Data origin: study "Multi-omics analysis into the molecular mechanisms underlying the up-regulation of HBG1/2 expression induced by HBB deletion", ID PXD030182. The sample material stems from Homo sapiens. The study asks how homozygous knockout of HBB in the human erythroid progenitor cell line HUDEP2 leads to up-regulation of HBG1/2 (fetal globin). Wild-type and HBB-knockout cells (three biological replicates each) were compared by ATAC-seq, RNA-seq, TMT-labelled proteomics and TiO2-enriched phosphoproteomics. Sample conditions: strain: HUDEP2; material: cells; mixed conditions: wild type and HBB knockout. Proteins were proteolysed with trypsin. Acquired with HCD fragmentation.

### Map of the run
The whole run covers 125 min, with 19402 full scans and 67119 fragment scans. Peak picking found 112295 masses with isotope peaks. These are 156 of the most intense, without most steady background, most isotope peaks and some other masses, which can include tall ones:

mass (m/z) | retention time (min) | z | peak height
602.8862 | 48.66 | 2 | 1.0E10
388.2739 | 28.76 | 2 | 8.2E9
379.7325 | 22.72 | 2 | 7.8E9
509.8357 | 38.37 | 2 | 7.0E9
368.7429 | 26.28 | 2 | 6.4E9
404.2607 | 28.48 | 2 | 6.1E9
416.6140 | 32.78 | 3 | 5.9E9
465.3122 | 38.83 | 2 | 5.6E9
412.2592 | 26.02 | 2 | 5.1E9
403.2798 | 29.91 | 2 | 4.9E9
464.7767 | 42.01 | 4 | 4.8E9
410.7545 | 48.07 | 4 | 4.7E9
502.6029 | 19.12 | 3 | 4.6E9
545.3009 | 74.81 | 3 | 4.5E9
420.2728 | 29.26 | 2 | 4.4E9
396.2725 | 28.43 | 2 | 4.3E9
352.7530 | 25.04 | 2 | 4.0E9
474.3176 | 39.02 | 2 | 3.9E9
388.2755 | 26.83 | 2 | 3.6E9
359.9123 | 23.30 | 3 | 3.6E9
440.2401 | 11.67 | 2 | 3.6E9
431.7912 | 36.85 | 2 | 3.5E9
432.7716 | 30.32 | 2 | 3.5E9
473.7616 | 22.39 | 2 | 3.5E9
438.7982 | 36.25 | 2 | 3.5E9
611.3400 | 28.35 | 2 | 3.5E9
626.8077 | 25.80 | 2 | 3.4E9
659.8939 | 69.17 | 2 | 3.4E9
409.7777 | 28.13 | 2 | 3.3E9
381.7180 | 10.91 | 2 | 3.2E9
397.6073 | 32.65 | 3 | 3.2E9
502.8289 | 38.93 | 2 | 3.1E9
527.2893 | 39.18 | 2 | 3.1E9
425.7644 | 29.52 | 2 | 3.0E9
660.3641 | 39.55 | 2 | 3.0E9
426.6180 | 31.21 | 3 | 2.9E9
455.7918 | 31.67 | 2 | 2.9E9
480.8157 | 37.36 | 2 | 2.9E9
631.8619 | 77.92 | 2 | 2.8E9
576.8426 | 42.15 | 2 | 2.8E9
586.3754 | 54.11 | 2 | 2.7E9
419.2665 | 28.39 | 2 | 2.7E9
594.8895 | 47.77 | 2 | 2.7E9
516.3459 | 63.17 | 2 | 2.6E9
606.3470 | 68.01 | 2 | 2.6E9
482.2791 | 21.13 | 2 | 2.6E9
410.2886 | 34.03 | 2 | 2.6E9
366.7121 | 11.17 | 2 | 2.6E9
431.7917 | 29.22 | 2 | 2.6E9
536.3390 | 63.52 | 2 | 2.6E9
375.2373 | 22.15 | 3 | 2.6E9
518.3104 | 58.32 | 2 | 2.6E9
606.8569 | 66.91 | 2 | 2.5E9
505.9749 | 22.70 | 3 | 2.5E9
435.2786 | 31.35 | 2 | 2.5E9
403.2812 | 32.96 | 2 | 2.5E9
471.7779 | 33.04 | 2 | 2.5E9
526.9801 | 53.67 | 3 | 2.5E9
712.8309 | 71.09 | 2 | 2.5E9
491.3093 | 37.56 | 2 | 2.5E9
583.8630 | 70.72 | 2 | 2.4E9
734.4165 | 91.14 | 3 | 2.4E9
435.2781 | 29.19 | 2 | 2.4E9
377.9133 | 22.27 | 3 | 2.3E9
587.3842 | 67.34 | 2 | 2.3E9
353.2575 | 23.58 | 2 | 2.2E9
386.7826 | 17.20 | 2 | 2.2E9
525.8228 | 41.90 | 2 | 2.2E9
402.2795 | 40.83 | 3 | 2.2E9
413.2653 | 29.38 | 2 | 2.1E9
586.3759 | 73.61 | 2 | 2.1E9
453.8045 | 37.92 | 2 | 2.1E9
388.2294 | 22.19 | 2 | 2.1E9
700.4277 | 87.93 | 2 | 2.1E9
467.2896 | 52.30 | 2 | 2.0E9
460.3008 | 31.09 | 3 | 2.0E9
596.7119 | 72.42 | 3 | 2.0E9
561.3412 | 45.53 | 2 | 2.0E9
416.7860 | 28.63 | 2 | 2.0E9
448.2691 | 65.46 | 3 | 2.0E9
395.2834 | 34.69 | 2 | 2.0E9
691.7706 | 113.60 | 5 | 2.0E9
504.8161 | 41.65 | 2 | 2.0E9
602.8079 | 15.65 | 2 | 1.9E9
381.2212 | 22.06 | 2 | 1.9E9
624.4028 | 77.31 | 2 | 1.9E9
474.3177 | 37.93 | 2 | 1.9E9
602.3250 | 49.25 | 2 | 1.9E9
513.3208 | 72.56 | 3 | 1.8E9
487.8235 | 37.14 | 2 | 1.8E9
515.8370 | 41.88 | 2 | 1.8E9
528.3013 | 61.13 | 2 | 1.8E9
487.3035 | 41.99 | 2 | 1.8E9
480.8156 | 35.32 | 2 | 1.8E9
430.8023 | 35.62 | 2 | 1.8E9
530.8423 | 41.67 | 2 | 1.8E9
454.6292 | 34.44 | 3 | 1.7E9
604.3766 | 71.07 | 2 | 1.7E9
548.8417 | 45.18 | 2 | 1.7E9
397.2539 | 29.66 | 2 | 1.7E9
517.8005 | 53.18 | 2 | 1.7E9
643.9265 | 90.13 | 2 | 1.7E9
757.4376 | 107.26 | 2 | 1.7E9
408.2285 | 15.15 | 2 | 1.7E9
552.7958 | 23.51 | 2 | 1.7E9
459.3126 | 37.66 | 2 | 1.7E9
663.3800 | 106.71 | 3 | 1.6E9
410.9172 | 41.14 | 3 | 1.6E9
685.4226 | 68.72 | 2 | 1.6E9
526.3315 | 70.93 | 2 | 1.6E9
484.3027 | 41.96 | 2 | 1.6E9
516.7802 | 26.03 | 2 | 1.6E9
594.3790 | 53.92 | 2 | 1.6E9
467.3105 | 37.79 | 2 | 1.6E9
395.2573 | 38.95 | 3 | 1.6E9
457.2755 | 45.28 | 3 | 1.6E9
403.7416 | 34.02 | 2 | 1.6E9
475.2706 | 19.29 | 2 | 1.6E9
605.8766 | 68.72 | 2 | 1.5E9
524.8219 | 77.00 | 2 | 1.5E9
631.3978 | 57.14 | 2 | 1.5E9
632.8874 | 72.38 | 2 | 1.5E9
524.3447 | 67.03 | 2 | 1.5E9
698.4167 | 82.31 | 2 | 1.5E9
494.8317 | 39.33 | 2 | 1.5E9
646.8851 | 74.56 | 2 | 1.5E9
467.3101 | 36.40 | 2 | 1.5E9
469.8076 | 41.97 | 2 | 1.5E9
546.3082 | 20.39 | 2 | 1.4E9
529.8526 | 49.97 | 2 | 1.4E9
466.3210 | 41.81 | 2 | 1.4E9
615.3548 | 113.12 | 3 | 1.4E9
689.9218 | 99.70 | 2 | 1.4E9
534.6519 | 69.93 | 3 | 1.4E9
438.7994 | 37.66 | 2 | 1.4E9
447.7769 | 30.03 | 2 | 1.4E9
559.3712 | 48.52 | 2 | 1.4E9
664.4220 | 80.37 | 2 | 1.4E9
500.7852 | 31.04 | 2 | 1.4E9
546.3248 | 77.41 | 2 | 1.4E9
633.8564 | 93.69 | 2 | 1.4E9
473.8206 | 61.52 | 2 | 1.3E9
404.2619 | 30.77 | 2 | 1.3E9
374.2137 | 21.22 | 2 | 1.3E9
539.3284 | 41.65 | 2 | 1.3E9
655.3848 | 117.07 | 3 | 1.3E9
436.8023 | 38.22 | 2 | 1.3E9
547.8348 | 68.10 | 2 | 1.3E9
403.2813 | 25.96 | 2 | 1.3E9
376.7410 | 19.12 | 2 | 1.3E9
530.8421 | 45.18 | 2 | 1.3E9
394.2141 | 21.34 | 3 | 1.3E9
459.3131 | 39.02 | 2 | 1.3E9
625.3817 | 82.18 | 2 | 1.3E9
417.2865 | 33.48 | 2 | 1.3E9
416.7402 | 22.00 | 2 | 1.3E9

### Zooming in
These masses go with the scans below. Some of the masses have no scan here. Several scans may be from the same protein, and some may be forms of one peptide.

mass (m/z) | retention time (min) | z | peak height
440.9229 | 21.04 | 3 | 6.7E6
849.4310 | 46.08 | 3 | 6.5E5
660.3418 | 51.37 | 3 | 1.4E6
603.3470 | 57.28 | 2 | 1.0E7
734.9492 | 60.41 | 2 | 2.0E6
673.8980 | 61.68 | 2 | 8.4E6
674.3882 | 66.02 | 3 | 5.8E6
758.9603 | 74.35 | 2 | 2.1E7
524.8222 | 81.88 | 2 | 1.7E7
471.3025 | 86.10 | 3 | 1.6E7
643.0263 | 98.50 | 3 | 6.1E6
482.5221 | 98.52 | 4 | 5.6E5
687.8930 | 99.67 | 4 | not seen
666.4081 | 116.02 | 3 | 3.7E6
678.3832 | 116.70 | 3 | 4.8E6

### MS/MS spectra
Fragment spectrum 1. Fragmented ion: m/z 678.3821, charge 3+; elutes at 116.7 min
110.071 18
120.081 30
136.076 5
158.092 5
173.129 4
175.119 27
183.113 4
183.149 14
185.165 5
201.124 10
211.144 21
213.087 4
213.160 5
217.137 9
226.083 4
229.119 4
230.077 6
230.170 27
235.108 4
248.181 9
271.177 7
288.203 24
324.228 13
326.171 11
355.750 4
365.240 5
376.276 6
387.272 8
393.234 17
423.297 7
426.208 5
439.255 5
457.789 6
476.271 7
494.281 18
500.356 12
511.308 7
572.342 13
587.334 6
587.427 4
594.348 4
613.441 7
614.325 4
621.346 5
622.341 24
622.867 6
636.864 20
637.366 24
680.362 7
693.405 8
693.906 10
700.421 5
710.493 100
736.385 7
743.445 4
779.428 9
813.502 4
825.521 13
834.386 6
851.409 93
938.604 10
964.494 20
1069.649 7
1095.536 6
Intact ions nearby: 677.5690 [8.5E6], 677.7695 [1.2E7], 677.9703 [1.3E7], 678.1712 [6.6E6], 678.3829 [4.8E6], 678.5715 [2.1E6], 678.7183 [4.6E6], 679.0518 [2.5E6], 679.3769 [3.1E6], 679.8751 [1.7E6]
Fragment ions: 175.119 [y1]; 288.203 [y2]; 387.272 [y3]; 500.356 [y4]; 613.441 [y5]; 710.493 [y6]; 355.750 [y6++]; 825.521 [y7]; 938.604 [y8]; 1069.649 [y9]; 393.234 [b1]; 494.281 [b2]; 622.341 [b3]; 736.385 [b4]; 851.409 [b5]; 964.494 [b6]; 1095.536 [b7]; 158.092 [y1-NH3]; 271.177 [y2-NH3]; 476.271 [b2-H2O]; 834.386 [b5-NH3]; 365.240 [a1]; 594.348 [a3]; 183.149 [int(PL-CO)]; 185.165 [int(IV-CO)]; 201.124 [int(DL-CO)]; 211.144 [int(PL)]; 213.087 [int(DP)]; 213.160 [int(IV)]; 229.119 [int(DL)]; 230.077 [int(ND)]; 324.228 [int(PLI)]; 326.171 [int(IDP)]; 423.297 [int(PLIV)]; 439.255 [int(IDPL)]; 136.076 [Y immonium]; 230.170 [tag ion]
Putative peptide: [TMT6plex]-YTQNDLMIDPLIVLR (prob. 99%)
Protein: Integrator complex subunit 2 (INTS2, Q9H0H0)

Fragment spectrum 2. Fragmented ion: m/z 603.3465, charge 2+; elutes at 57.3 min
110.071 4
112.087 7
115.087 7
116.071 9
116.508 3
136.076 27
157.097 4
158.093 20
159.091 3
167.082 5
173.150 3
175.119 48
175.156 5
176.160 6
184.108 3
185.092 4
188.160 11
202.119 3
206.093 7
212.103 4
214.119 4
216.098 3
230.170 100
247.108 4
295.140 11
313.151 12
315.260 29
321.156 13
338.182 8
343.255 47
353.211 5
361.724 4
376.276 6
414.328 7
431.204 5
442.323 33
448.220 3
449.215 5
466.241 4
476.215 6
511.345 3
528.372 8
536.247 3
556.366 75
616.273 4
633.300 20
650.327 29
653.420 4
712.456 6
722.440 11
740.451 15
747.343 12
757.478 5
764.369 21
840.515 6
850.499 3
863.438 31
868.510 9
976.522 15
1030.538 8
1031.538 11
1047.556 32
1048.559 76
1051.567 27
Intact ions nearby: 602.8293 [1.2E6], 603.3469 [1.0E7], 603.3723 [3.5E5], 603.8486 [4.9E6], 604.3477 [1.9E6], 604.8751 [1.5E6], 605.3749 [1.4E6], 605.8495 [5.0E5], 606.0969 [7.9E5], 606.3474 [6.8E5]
Fragment ions: 175.119 [y1]; 338.182 [y2]; 466.241 [y3]; 650.327 [y5]; 764.369 [y6]; 863.438 [y7]; 343.255 [b1]; 442.323 [b2]; 556.366 [b3]; 653.420 [b4]; 740.451 [b5]; 868.510 [b6]; 158.093 [y1-NH3]; 321.156 [y2-NH3]; 449.215 [y3-NH3]; 536.247 [y4-NH3]; 633.300 [y5-NH3]; 747.343 [y6-NH3]; 722.440 [b5-H2O]; 850.499 [b6-H2O]; 315.260 [a1]; 414.328 [a2]; 528.372 [a3]; 712.456 [a5]; 840.515 [a6]; 157.097 [int(PS-CO)]; 167.082 [int(PS-H2O)]; 184.108 [int(NP-CO)]; 185.092 [int(PS)]; 212.103 [int(NP)]; 214.119 [int(VN)]; 216.098 [int(SQ)]; 295.140 [int(PSQ-H2O)]; 313.151 [int(PSQ)]; 476.215 [int(PSQY)]; 112.087 [R-NH3 immonium]; 136.076 [Y immonium]; 230.170 [tag ion]
Putative peptide: [TMT6plex]-LVNPSQYR (prob. 99%)
Protein: GTP-binding protein 2 (GTPBP2, Q9BX10)

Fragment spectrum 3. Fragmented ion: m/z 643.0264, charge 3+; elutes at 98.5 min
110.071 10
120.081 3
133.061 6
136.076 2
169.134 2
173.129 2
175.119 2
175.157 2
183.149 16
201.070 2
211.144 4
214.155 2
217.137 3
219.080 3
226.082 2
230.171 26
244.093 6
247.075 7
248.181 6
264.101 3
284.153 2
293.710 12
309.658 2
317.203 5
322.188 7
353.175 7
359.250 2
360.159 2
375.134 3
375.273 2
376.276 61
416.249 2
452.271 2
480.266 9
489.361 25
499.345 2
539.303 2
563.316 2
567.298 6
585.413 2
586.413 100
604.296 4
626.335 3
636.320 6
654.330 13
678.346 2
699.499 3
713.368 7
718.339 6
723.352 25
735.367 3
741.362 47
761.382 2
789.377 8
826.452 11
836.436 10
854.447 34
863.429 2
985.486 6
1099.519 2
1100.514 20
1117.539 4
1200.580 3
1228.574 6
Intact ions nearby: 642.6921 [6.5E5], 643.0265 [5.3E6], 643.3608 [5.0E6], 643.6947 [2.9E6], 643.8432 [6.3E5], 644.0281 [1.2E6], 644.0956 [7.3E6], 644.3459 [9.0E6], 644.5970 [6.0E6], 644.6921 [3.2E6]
Fragment ions: 376.276 [y1]; 489.361 [y2]; 586.413 [y3]; 293.710 [y3++]; 699.499 [y4]; 317.203 [b1]; 480.266 [b2]; 567.298 [b3]; 654.330 [b4]; 741.362 [b5]; 854.447 [b6]; 985.486 [b7]; 1100.514 [b8]; 1228.574 [b9]; 359.250 [y1-NH3]; 636.320 [b4-H2O]; 723.352 [b5-H2O]; 836.436 [b6-H2O]; 452.271 [a2]; 539.303 [a3]; 626.335 [a4]; 713.368 [a5]; 826.452 [a6]; 1200.580 [a9]; 183.149 [int(IP-CO)]; 211.144 [int(IP)]; 219.080 [int(MD-CO)]; 244.093 [int(DQ)]; 247.075 [int(MD)]; 360.159 [int(LMD)]; 375.134 [int(MDQ)]; 136.076 [Y immonium]; 230.171 [tag ion]
Putative peptide: [TMT6plex]-SYSSSLMDQIPIK[TMT6plex] (prob. 99%)
Protein: Integrator complex subunit 2 (INTS2, Q9H0H0)

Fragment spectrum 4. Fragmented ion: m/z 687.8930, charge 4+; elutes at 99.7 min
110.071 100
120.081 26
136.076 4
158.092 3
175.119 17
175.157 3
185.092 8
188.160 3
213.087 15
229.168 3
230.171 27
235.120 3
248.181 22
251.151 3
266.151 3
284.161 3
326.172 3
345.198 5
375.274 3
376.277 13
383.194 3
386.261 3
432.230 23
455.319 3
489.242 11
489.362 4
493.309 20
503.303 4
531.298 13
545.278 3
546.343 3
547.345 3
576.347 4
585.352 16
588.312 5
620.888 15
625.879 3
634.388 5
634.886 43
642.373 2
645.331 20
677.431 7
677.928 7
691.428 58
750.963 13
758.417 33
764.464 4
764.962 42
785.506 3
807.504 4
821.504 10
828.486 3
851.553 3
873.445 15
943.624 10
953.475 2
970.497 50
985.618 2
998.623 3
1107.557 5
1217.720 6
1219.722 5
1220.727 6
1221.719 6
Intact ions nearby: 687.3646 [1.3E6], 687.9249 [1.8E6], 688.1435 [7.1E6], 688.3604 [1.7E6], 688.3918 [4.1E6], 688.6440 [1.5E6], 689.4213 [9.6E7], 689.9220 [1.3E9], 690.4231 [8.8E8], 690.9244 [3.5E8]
Fragment ions: 175.119 [y1]; 489.242 [y5]; 588.312 [y6]; 645.331 [y7]; 758.417 [y8]; 873.445 [y9]; 970.497 [y10]; 1107.557 [y11]; 345.198 [b1]; 432.230 [b2]; 531.298 [b3]; 985.618 [b5]; 493.309 [b5++]; 585.352 [b7++]; 634.886 [b8++]; 691.428 [b9++]; 764.962 [b10++]; 821.504 [b11++]; 158.092 [y1-NH3]; 953.475 [y10-NH3]; 545.278 [y11-H2O++]; 576.347 [b7-H2O++]; 625.879 [b8-H2O++]; 503.303 [a3]; 185.092 [int(PS)]; 213.087 [int(PD)]; 235.120 [int(HP)]; 251.151 [int(LH)]; 266.151 [int(SVP-H2O)]; 284.161 [int(SVP)]; 326.172 [int(PDL)]; 383.194 [int(PDLG)]; 455.319 [int(PK[TMT6plex])]; 851.553 [int(PK[TMT6plex]PSVL)]; 110.071 [H immonium]; 120.081 [F immonium]; 230.171 [tag ion]
Putative peptide: [TMT6plex]-DSVPK[TMT6plex]PSVLFLHPDLGVGGAER (prob. 99%)
Protein: Alpha-1,3/1,6-mannosyltransferase ALG2 (ALG2, Q9H553)

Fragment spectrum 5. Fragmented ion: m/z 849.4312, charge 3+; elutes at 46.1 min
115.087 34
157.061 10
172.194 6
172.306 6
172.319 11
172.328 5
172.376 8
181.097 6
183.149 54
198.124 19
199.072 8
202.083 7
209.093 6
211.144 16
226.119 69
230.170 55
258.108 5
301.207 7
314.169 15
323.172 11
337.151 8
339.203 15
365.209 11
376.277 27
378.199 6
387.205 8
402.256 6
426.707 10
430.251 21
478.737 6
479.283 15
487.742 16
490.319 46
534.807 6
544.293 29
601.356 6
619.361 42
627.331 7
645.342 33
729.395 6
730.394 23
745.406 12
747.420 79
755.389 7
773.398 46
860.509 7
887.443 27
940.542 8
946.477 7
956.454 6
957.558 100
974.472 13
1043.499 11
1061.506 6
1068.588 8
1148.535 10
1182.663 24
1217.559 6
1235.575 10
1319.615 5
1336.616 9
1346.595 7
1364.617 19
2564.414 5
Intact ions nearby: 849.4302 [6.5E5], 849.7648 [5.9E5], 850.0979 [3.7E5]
Fragment ions: 376.277 [y1]; 490.319 [y2]; 619.361 [y3]; 747.420 [y4]; 860.509 [y5]; 957.558 [y6]; 479.283 [y6++]; 1182.663 [y8]; 301.207 [b1]; 430.251 [b2]; 544.293 [b3]; 645.342 [b4]; 773.398 [b5]; 887.443 [b6]; 974.472 [b7]; 1061.506 [b8]; 1148.535 [b9]; 1235.575 [b10]; 1364.617 [b11]; 601.356 [y3-H2O]; 730.394 [y4-NH3]; 365.209 [y4-H2O++]; 940.542 [y6-NH3]; 1068.588 [y7-NH3]; 534.807 [y7-NH3++]; 627.331 [b4-H2O]; 755.389 [b5-H2O]; 956.454 [b7-H2O]; 1043.499 [b8-H2O]; 1217.559 [b10-H2O]; 1346.595 [b11-H2O]; 402.256 [a2]; 745.406 [a5]; 946.477 [a7]; 1336.616 [a11]; 183.149 [int(PI-CO)]; 198.124 [int(PQ-CO)]; 202.083 [int(NS)]; 211.144 [int(PI)]; 226.119 [int(PQ)]; 258.108 [int(QE)]; 323.172 [int(PQP)]; 339.203 [int(QPI)]; 230.170 [tag ion]
Putative peptide: [TMT6plex]-AENTQNSSSSEPQPIQENK[TMT6plex] (prob. 99%)
Protein: Ral GTPase-activating protein subunit alpha-2 (RALGAPA2, Q2PPJ7)

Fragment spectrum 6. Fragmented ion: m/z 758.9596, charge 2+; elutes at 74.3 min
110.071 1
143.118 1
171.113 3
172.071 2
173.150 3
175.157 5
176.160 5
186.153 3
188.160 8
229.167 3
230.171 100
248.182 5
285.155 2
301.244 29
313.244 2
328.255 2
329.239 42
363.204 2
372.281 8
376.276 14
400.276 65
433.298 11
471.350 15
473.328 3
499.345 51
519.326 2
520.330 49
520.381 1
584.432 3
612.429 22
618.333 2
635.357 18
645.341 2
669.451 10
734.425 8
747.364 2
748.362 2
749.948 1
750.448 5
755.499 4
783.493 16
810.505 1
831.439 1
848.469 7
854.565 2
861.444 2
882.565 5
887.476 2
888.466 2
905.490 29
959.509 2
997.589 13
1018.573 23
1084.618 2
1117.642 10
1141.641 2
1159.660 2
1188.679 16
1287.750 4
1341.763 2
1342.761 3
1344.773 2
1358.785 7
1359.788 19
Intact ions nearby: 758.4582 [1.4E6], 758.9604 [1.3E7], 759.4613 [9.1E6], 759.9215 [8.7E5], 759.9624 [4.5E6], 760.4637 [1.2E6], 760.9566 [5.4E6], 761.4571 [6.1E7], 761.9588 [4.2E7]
Fragment ions: 376.276 [y1]; 433.298 [y2]; 520.330 [y3]; 635.357 [y4]; 734.425 [y5]; 848.469 [y6]; 905.490 [y7]; 1018.573 [y8]; 1117.642 [y9]; 1188.679 [y10]; 329.239 [b1]; 400.276 [b2]; 499.345 [b3]; 612.429 [b4]; 669.451 [b5]; 783.493 [b6]; 882.565 [b7]; 997.589 [b8]; 1084.618 [b9]; 1141.641 [b10]; 618.333 [y4-NH3]; 831.439 [y6-NH3]; 887.476 [y7-H2O]; 888.466 [y7-NH3]; 301.244 [a1]; 372.281 [a2]; 471.350 [a3]; 584.432 [a4]; 755.499 [a6]; 854.565 [a7]; 749.948 [prec-H2O++]; 750.448 [prec-NH3++]; 143.118 [int(AV-CO)]; 171.113 [int(AV)]; 172.071 [int(GN)]; 285.155 [int(LGN)]; 230.171 [tag ion]
Putative peptide: [TMT6plex]-VAVLGNVDSGK[TMT6plex] (prob. 99%)
Protein: GTP-binding protein 2 (GTPBP2, Q9BX10)

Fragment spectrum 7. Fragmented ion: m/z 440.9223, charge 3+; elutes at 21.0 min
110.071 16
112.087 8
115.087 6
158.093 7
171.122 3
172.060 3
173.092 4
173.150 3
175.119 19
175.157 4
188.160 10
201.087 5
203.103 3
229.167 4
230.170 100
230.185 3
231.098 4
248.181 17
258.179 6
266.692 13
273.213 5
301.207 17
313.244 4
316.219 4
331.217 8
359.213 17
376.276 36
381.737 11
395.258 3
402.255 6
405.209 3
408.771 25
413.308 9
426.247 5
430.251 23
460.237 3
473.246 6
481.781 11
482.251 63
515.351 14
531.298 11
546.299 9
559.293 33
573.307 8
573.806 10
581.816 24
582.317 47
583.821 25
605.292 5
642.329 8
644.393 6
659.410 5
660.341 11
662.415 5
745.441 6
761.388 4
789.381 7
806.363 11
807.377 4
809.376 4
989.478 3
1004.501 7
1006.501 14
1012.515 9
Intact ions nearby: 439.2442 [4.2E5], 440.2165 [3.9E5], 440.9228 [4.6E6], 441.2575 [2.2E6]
Fragment ions: 376.276 [y1]; 266.692 [y2++]; 331.217 [y3++]; 381.737 [y4++]; 481.781 [y6++]; 359.213 [b1]; 430.251 [b2]; 559.293 [b3]; 660.341 [b4]; 789.381 [b5]; 473.246 [b6++]; 515.351 [y2-NH3]; 258.179 [y2-NH3++]; 644.393 [y3-NH3]; 745.441 [y4-NH3]; 642.329 [b4-H2O]; 402.255 [a2]; 531.298 [a3]; 761.388 [a5]; 112.087 [R-NH3 immonium]; 230.170 [tag ion]
Putative peptide: [TMT6plex]-EAETERK[TMT6plex] (prob. 99%)
Protein: Erlin-1 (ERLIN1, O75477) (or a close relative)

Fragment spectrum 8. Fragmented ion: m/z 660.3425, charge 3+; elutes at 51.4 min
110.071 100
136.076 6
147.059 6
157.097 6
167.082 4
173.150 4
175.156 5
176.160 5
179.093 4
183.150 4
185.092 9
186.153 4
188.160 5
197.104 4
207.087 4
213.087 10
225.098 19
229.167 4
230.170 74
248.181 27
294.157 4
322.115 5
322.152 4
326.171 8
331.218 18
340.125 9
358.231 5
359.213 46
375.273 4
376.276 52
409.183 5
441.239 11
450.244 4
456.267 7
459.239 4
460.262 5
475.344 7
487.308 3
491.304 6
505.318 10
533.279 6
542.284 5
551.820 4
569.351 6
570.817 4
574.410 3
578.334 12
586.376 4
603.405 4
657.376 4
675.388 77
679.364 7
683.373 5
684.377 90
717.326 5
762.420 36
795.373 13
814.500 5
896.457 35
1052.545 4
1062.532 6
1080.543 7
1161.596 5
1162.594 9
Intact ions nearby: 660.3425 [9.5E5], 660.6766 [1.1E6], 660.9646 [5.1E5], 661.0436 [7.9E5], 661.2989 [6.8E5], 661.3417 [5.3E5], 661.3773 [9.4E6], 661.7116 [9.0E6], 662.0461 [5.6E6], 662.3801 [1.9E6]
Fragment ions: 376.276 [y1]; 491.304 [y2]; 578.334 [y3]; 675.388 [y4]; 762.420 [y5]; 450.244 [y6++]; 542.284 [y8++]; 359.213 [b1]; 456.267 [b2]; 569.351 [b3]; 684.377 [b4]; 896.457 [b6]; 1080.543 [b8]; 657.376 [y4-H2O]; 441.239 [y6-H2O++]; 533.279 [y8-H2O++]; 1062.532 [b8-H2O]; 331.218 [a1]; 1052.545 [a8]; 157.097 [int(PS-CO)]; 167.082 [int(PS-H2O)]; 185.092 [int(PS)]; 197.104 [int(SH-CO)]; 207.087 [int(SH-H2O)]; 213.087 [int(DP)]; 225.098 [int(SH)]; 322.152 [int(PSH)]; 326.171 [int(PLD)]; 409.183 [int(PSHS)]; 110.071 [H immonium]; 230.170 [tag ion]
Putative peptide: [TMT6plex]-EPLDPDPSHSPSDK[TMT6plex] (prob. 99%)
Protein: Torsin-1A-interacting protein 2 (TOR1AIP2, Q8NFQ8)

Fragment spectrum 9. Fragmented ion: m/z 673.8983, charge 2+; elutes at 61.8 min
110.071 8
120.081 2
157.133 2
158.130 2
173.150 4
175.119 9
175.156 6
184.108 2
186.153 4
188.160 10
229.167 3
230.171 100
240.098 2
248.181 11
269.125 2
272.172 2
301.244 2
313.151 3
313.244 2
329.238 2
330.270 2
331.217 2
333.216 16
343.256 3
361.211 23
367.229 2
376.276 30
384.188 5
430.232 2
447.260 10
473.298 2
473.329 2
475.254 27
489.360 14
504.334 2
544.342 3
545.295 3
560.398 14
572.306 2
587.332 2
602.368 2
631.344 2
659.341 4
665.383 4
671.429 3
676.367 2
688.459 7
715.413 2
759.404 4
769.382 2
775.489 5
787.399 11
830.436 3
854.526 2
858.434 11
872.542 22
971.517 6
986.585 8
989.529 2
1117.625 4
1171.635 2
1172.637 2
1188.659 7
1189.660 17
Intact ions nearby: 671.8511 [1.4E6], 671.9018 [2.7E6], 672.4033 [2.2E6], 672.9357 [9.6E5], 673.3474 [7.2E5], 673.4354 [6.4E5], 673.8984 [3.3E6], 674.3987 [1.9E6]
Fragment ions: 376.276 [y1]; 489.360 [y2]; 560.398 [y3]; 688.459 [y4]; 775.489 [y5]; 872.542 [y6]; 986.585 [y7]; 361.211 [b1]; 475.254 [b2]; 572.306 [b3]; 659.341 [b4]; 787.399 [b5]; 858.434 [b6]; 971.517 [b7]; 671.429 [y4-NH3]; 854.526 [y6-H2O]; 769.382 [b5-H2O]; 333.216 [a1]; 447.260 [a2]; 631.344 [a4]; 759.404 [a5]; 830.436 [a6]; 665.383 [prec-NH3++]; 313.151 [int(PSQ)]; 384.188 [int(PSQA)]; 230.171 [tag ion]
Putative peptide: [TMT6plex]-MNPSQALK[TMT6plex] (prob. 99%)
Protein: Integrator complex subunit 2 (INTS2, Q9H0H0)

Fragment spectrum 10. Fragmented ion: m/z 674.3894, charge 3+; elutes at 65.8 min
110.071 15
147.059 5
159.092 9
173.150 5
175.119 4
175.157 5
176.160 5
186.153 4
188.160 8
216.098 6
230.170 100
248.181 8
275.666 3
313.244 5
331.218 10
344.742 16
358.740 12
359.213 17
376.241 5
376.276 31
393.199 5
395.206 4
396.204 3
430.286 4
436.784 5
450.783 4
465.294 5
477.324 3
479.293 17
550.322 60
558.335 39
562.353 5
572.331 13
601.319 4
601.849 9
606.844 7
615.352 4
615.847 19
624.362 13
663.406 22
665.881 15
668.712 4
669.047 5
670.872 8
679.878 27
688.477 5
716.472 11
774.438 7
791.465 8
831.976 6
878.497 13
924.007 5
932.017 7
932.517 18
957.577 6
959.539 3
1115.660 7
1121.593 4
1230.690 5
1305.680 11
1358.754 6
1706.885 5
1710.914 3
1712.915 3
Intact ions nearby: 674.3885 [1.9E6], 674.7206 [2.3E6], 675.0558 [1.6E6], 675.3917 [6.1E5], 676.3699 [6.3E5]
Fragment ions: 376.276 [y1]; 550.322 [y2]; 275.666 [y2++]; 663.406 [y3]; 791.465 [y4]; 878.497 [y5]; 1121.593 [y7]; 1305.680 [y9]; 831.976 [y10++]; 359.213 [b1]; 716.472 [b2]; 358.740 [b2++]; 450.783 [b4++]; 957.577 [b5]; 479.293 [b5++]; 572.331 [b6++]; 1230.690 [b7]; 615.847 [b7++]; 1358.754 [b8]; 679.878 [b8++]; 774.438 [y4-NH3]; 606.844 [b7-H2O++]; 670.872 [b8-H2O++]; 331.218 [a1]; 688.477 [a2]; 668.712 [prec-NH3+++]; 216.098 [int(SQ)]; 159.092 [W immonium]; 230.170 [tag ion]; 669.047 [prec-NH3+++ isotope]
Putative peptide: [+229.1629]-EK[+229.1629]PSGWSQIC[+71.0371]K[+229.1629] (prob. 90%)
Protein: Integrator complex subunit 2 (INTS2, Q9H0H0)

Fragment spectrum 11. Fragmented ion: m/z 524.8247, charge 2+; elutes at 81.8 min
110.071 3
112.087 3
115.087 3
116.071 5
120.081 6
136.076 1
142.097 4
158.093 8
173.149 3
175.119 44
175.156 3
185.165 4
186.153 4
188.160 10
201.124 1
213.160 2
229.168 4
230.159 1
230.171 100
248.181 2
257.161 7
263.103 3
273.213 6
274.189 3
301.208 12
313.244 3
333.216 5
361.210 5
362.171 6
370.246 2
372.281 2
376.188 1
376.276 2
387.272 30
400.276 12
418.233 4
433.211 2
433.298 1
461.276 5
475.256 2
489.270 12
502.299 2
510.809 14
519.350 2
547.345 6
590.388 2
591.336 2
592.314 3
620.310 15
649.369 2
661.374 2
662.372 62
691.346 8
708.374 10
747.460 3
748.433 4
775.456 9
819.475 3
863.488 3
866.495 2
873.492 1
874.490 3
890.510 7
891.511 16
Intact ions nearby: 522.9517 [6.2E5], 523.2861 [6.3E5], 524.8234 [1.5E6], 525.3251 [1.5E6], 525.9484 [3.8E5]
Fragment ions: 175.119 [y1]; 274.189 [y2]; 387.272 [y3]; 502.299 [y4]; 649.369 [y5]; 748.433 [y6]; 301.208 [b1]; 400.276 [b2]; 547.345 [b3]; 662.372 [b4]; 775.456 [b5]; 158.093 [y1-NH3]; 257.161 [y2-NH3]; 370.246 [y3-NH3]; 273.213 [a1]; 372.281 [a2]; 519.350 [a3]; 747.460 [a5]; 185.165 [int(IV-CO)]; 213.160 [int(IV)]; 263.103 [int(FD)]; 362.171 [int(VFD)]; 376.188 [int(FDI)]; 475.256 [int(VFDI)]; 112.087 [R-NH3 immonium]; 120.081 [F immonium]; 230.171 [tag ion]
Putative peptide: [TMT6plex]-AVFDIVR (prob. 99%)
Protein: Erlin-1 (ERLIN1, O75477)

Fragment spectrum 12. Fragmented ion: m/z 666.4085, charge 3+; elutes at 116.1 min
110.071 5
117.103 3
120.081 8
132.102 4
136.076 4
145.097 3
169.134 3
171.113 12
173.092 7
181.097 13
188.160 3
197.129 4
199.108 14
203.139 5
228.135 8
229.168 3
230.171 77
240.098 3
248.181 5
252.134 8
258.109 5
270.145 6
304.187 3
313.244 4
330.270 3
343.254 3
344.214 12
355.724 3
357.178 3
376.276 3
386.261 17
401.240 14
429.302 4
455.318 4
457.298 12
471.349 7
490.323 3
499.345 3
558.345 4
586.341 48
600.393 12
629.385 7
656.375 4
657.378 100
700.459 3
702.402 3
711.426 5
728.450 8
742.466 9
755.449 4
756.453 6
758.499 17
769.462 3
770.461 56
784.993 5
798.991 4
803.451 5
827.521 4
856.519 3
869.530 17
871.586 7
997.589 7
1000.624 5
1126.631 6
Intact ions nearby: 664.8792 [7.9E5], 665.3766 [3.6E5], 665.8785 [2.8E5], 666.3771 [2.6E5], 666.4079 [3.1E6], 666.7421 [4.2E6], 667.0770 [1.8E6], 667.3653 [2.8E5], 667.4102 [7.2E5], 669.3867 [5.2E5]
Fragment ions: 132.102 [y1]; 203.139 [y2]; 304.187 [y3]; 401.240 [y4]; 758.499 [y5]; 871.586 [y6]; 1000.624 [y7]; 344.214 [b1]; 457.298 [b2]; 586.341 [b3]; 657.378 [b4]; 770.461 [b5]; 869.530 [b6]; 997.589 [b7]; 1126.631 [b8]; 798.991 [b10++]; 429.302 [a2]; 558.345 [a3]; 629.385 [a4]; 742.466 [a5]; 145.097 [int(TA-CO)]; 171.113 [int(PT-CO)]; 173.092 [int(TA)]; 181.097 [int(PT-H2O)]; 199.108 [int(PT)]; 228.135 [int(VQ)]; 240.098 [int(QE-H2O)]; 252.134 [int(PTA-H2O)]; 258.109 [int(QE)]; 270.145 [int(PTA)]; 357.178 [int(VQE)]; 455.318 [int(K[TMT6plex]P)]; 471.349 [int(IK[TMT6plex])]; 600.393 [int(EIK[TMT6plex])]; 728.450 [int(QEIK[TMT6plex])]; 230.171 [tag ion]
Putative peptide: [TMT6plex]-NLEAIVQEIK[TMT6plex]PTAL (prob. 99%)
Protein: NADP-dependent malic enzyme (ME1, P48163)

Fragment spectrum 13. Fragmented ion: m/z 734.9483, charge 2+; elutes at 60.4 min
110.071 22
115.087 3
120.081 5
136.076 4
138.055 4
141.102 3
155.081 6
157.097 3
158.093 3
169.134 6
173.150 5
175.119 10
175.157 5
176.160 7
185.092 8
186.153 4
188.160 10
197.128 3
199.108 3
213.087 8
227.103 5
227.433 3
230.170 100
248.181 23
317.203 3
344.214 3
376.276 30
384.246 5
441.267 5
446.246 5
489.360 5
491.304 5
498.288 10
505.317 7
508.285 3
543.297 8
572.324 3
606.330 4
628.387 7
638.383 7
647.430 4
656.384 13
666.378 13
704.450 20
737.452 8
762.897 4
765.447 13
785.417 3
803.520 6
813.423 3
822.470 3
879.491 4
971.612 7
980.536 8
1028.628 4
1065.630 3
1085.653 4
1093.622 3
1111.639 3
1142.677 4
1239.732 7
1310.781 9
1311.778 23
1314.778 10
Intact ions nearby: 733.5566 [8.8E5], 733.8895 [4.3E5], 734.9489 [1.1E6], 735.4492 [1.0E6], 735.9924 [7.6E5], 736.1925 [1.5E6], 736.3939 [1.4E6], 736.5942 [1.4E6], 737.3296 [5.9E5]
Fragment ions: 376.276 [y1]; 489.360 [y2]; 647.430 [y4]; 704.450 [y5]; 803.520 [y6]; 971.612 [y8]; 1028.628 [y9]; 1085.653 [y10]; 1142.677 [y11]; 384.246 [b2]; 441.267 [b3]; 498.288 [b4]; 666.378 [b6]; 765.447 [b7]; 822.470 [b8]; 879.491 [b9]; 980.536 [b10]; 1093.622 [b11]; 638.383 [a6]; 737.452 [a7]; 1065.630 [a11]; 230.170 [tag ion]
Putative peptide: [TMT6plex]-PGGGPAVGGTLK[TMT6plex] (prob. 99%)
Protein: GTP-binding protein 2 (GTPBP2, Q9BX10)

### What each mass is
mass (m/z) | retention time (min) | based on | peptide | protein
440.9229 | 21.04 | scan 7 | [TMT6plex]-EAETERK[TMT6plex] | ERLIN1 (or a close relative)
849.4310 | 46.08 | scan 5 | [TMT6plex]-AENTQNSSSSEPQPIQENK[TMT6plex] | RALGAPA2
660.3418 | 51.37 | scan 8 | [TMT6plex]-EPLDPDPSHSPSDK[TMT6plex] | TOR1AIP2
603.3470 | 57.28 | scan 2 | [TMT6plex]-LVNPSQYR | GTPBP2
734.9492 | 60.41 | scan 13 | [TMT6plex]-PGGGPAVGGTLK[TMT6plex] | GTPBP2
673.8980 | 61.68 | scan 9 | [TMT6plex]-MNPSQALK[TMT6plex] | INTS2
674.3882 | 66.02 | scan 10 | [+229.1629]-EK[+229.1629]PSGWSQIC[+71.0371]K[+229.1629] | INTS2
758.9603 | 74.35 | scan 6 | [TMT6plex]-VAVLGNVDSGK[TMT6plex] | GTPBP2
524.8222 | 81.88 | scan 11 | [TMT6plex]-AVFDIVR | ERLIN1
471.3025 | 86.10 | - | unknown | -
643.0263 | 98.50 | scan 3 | [TMT6plex]-SYSSSLMDQIPIK[TMT6plex] | INTS2
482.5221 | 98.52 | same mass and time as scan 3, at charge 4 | [TMT6plex]-SYSSSLMDQIPIK[TMT6plex] | INTS2
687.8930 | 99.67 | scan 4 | [TMT6plex]-DSVPK[TMT6plex]PSVLFLHPDLGVGGAER | ALG2
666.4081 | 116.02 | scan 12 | [TMT6plex]-NLEAIVQEIK[TMT6plex]PTAL | ME1
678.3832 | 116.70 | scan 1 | [TMT6plex]-YTQNDLMIDPLIVLR | INTS2

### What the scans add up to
- Scans 1, 3, 9 and 10: 4 peptides of Integrator complex subunit 2 (INTS2, Q9H0H0). These scans cover residues 256-263, 678-690, 848-862 and 1155-1165 of its 1204 residues.
- Scans 2, 6 and 13: 3 peptides of GTP-binding protein 2 (GTPBP2, Q9BX10). These scans cover residues 15-26, 74-81 and 175-185 of its 602 residues.
- Scans 7 and 11: 2 peptides of Erlin-1 (ERLIN1, O75477). These scans cover residues 101-107 and 208-214 of its 348 residues. 1 of the peptides could also come from a close relative.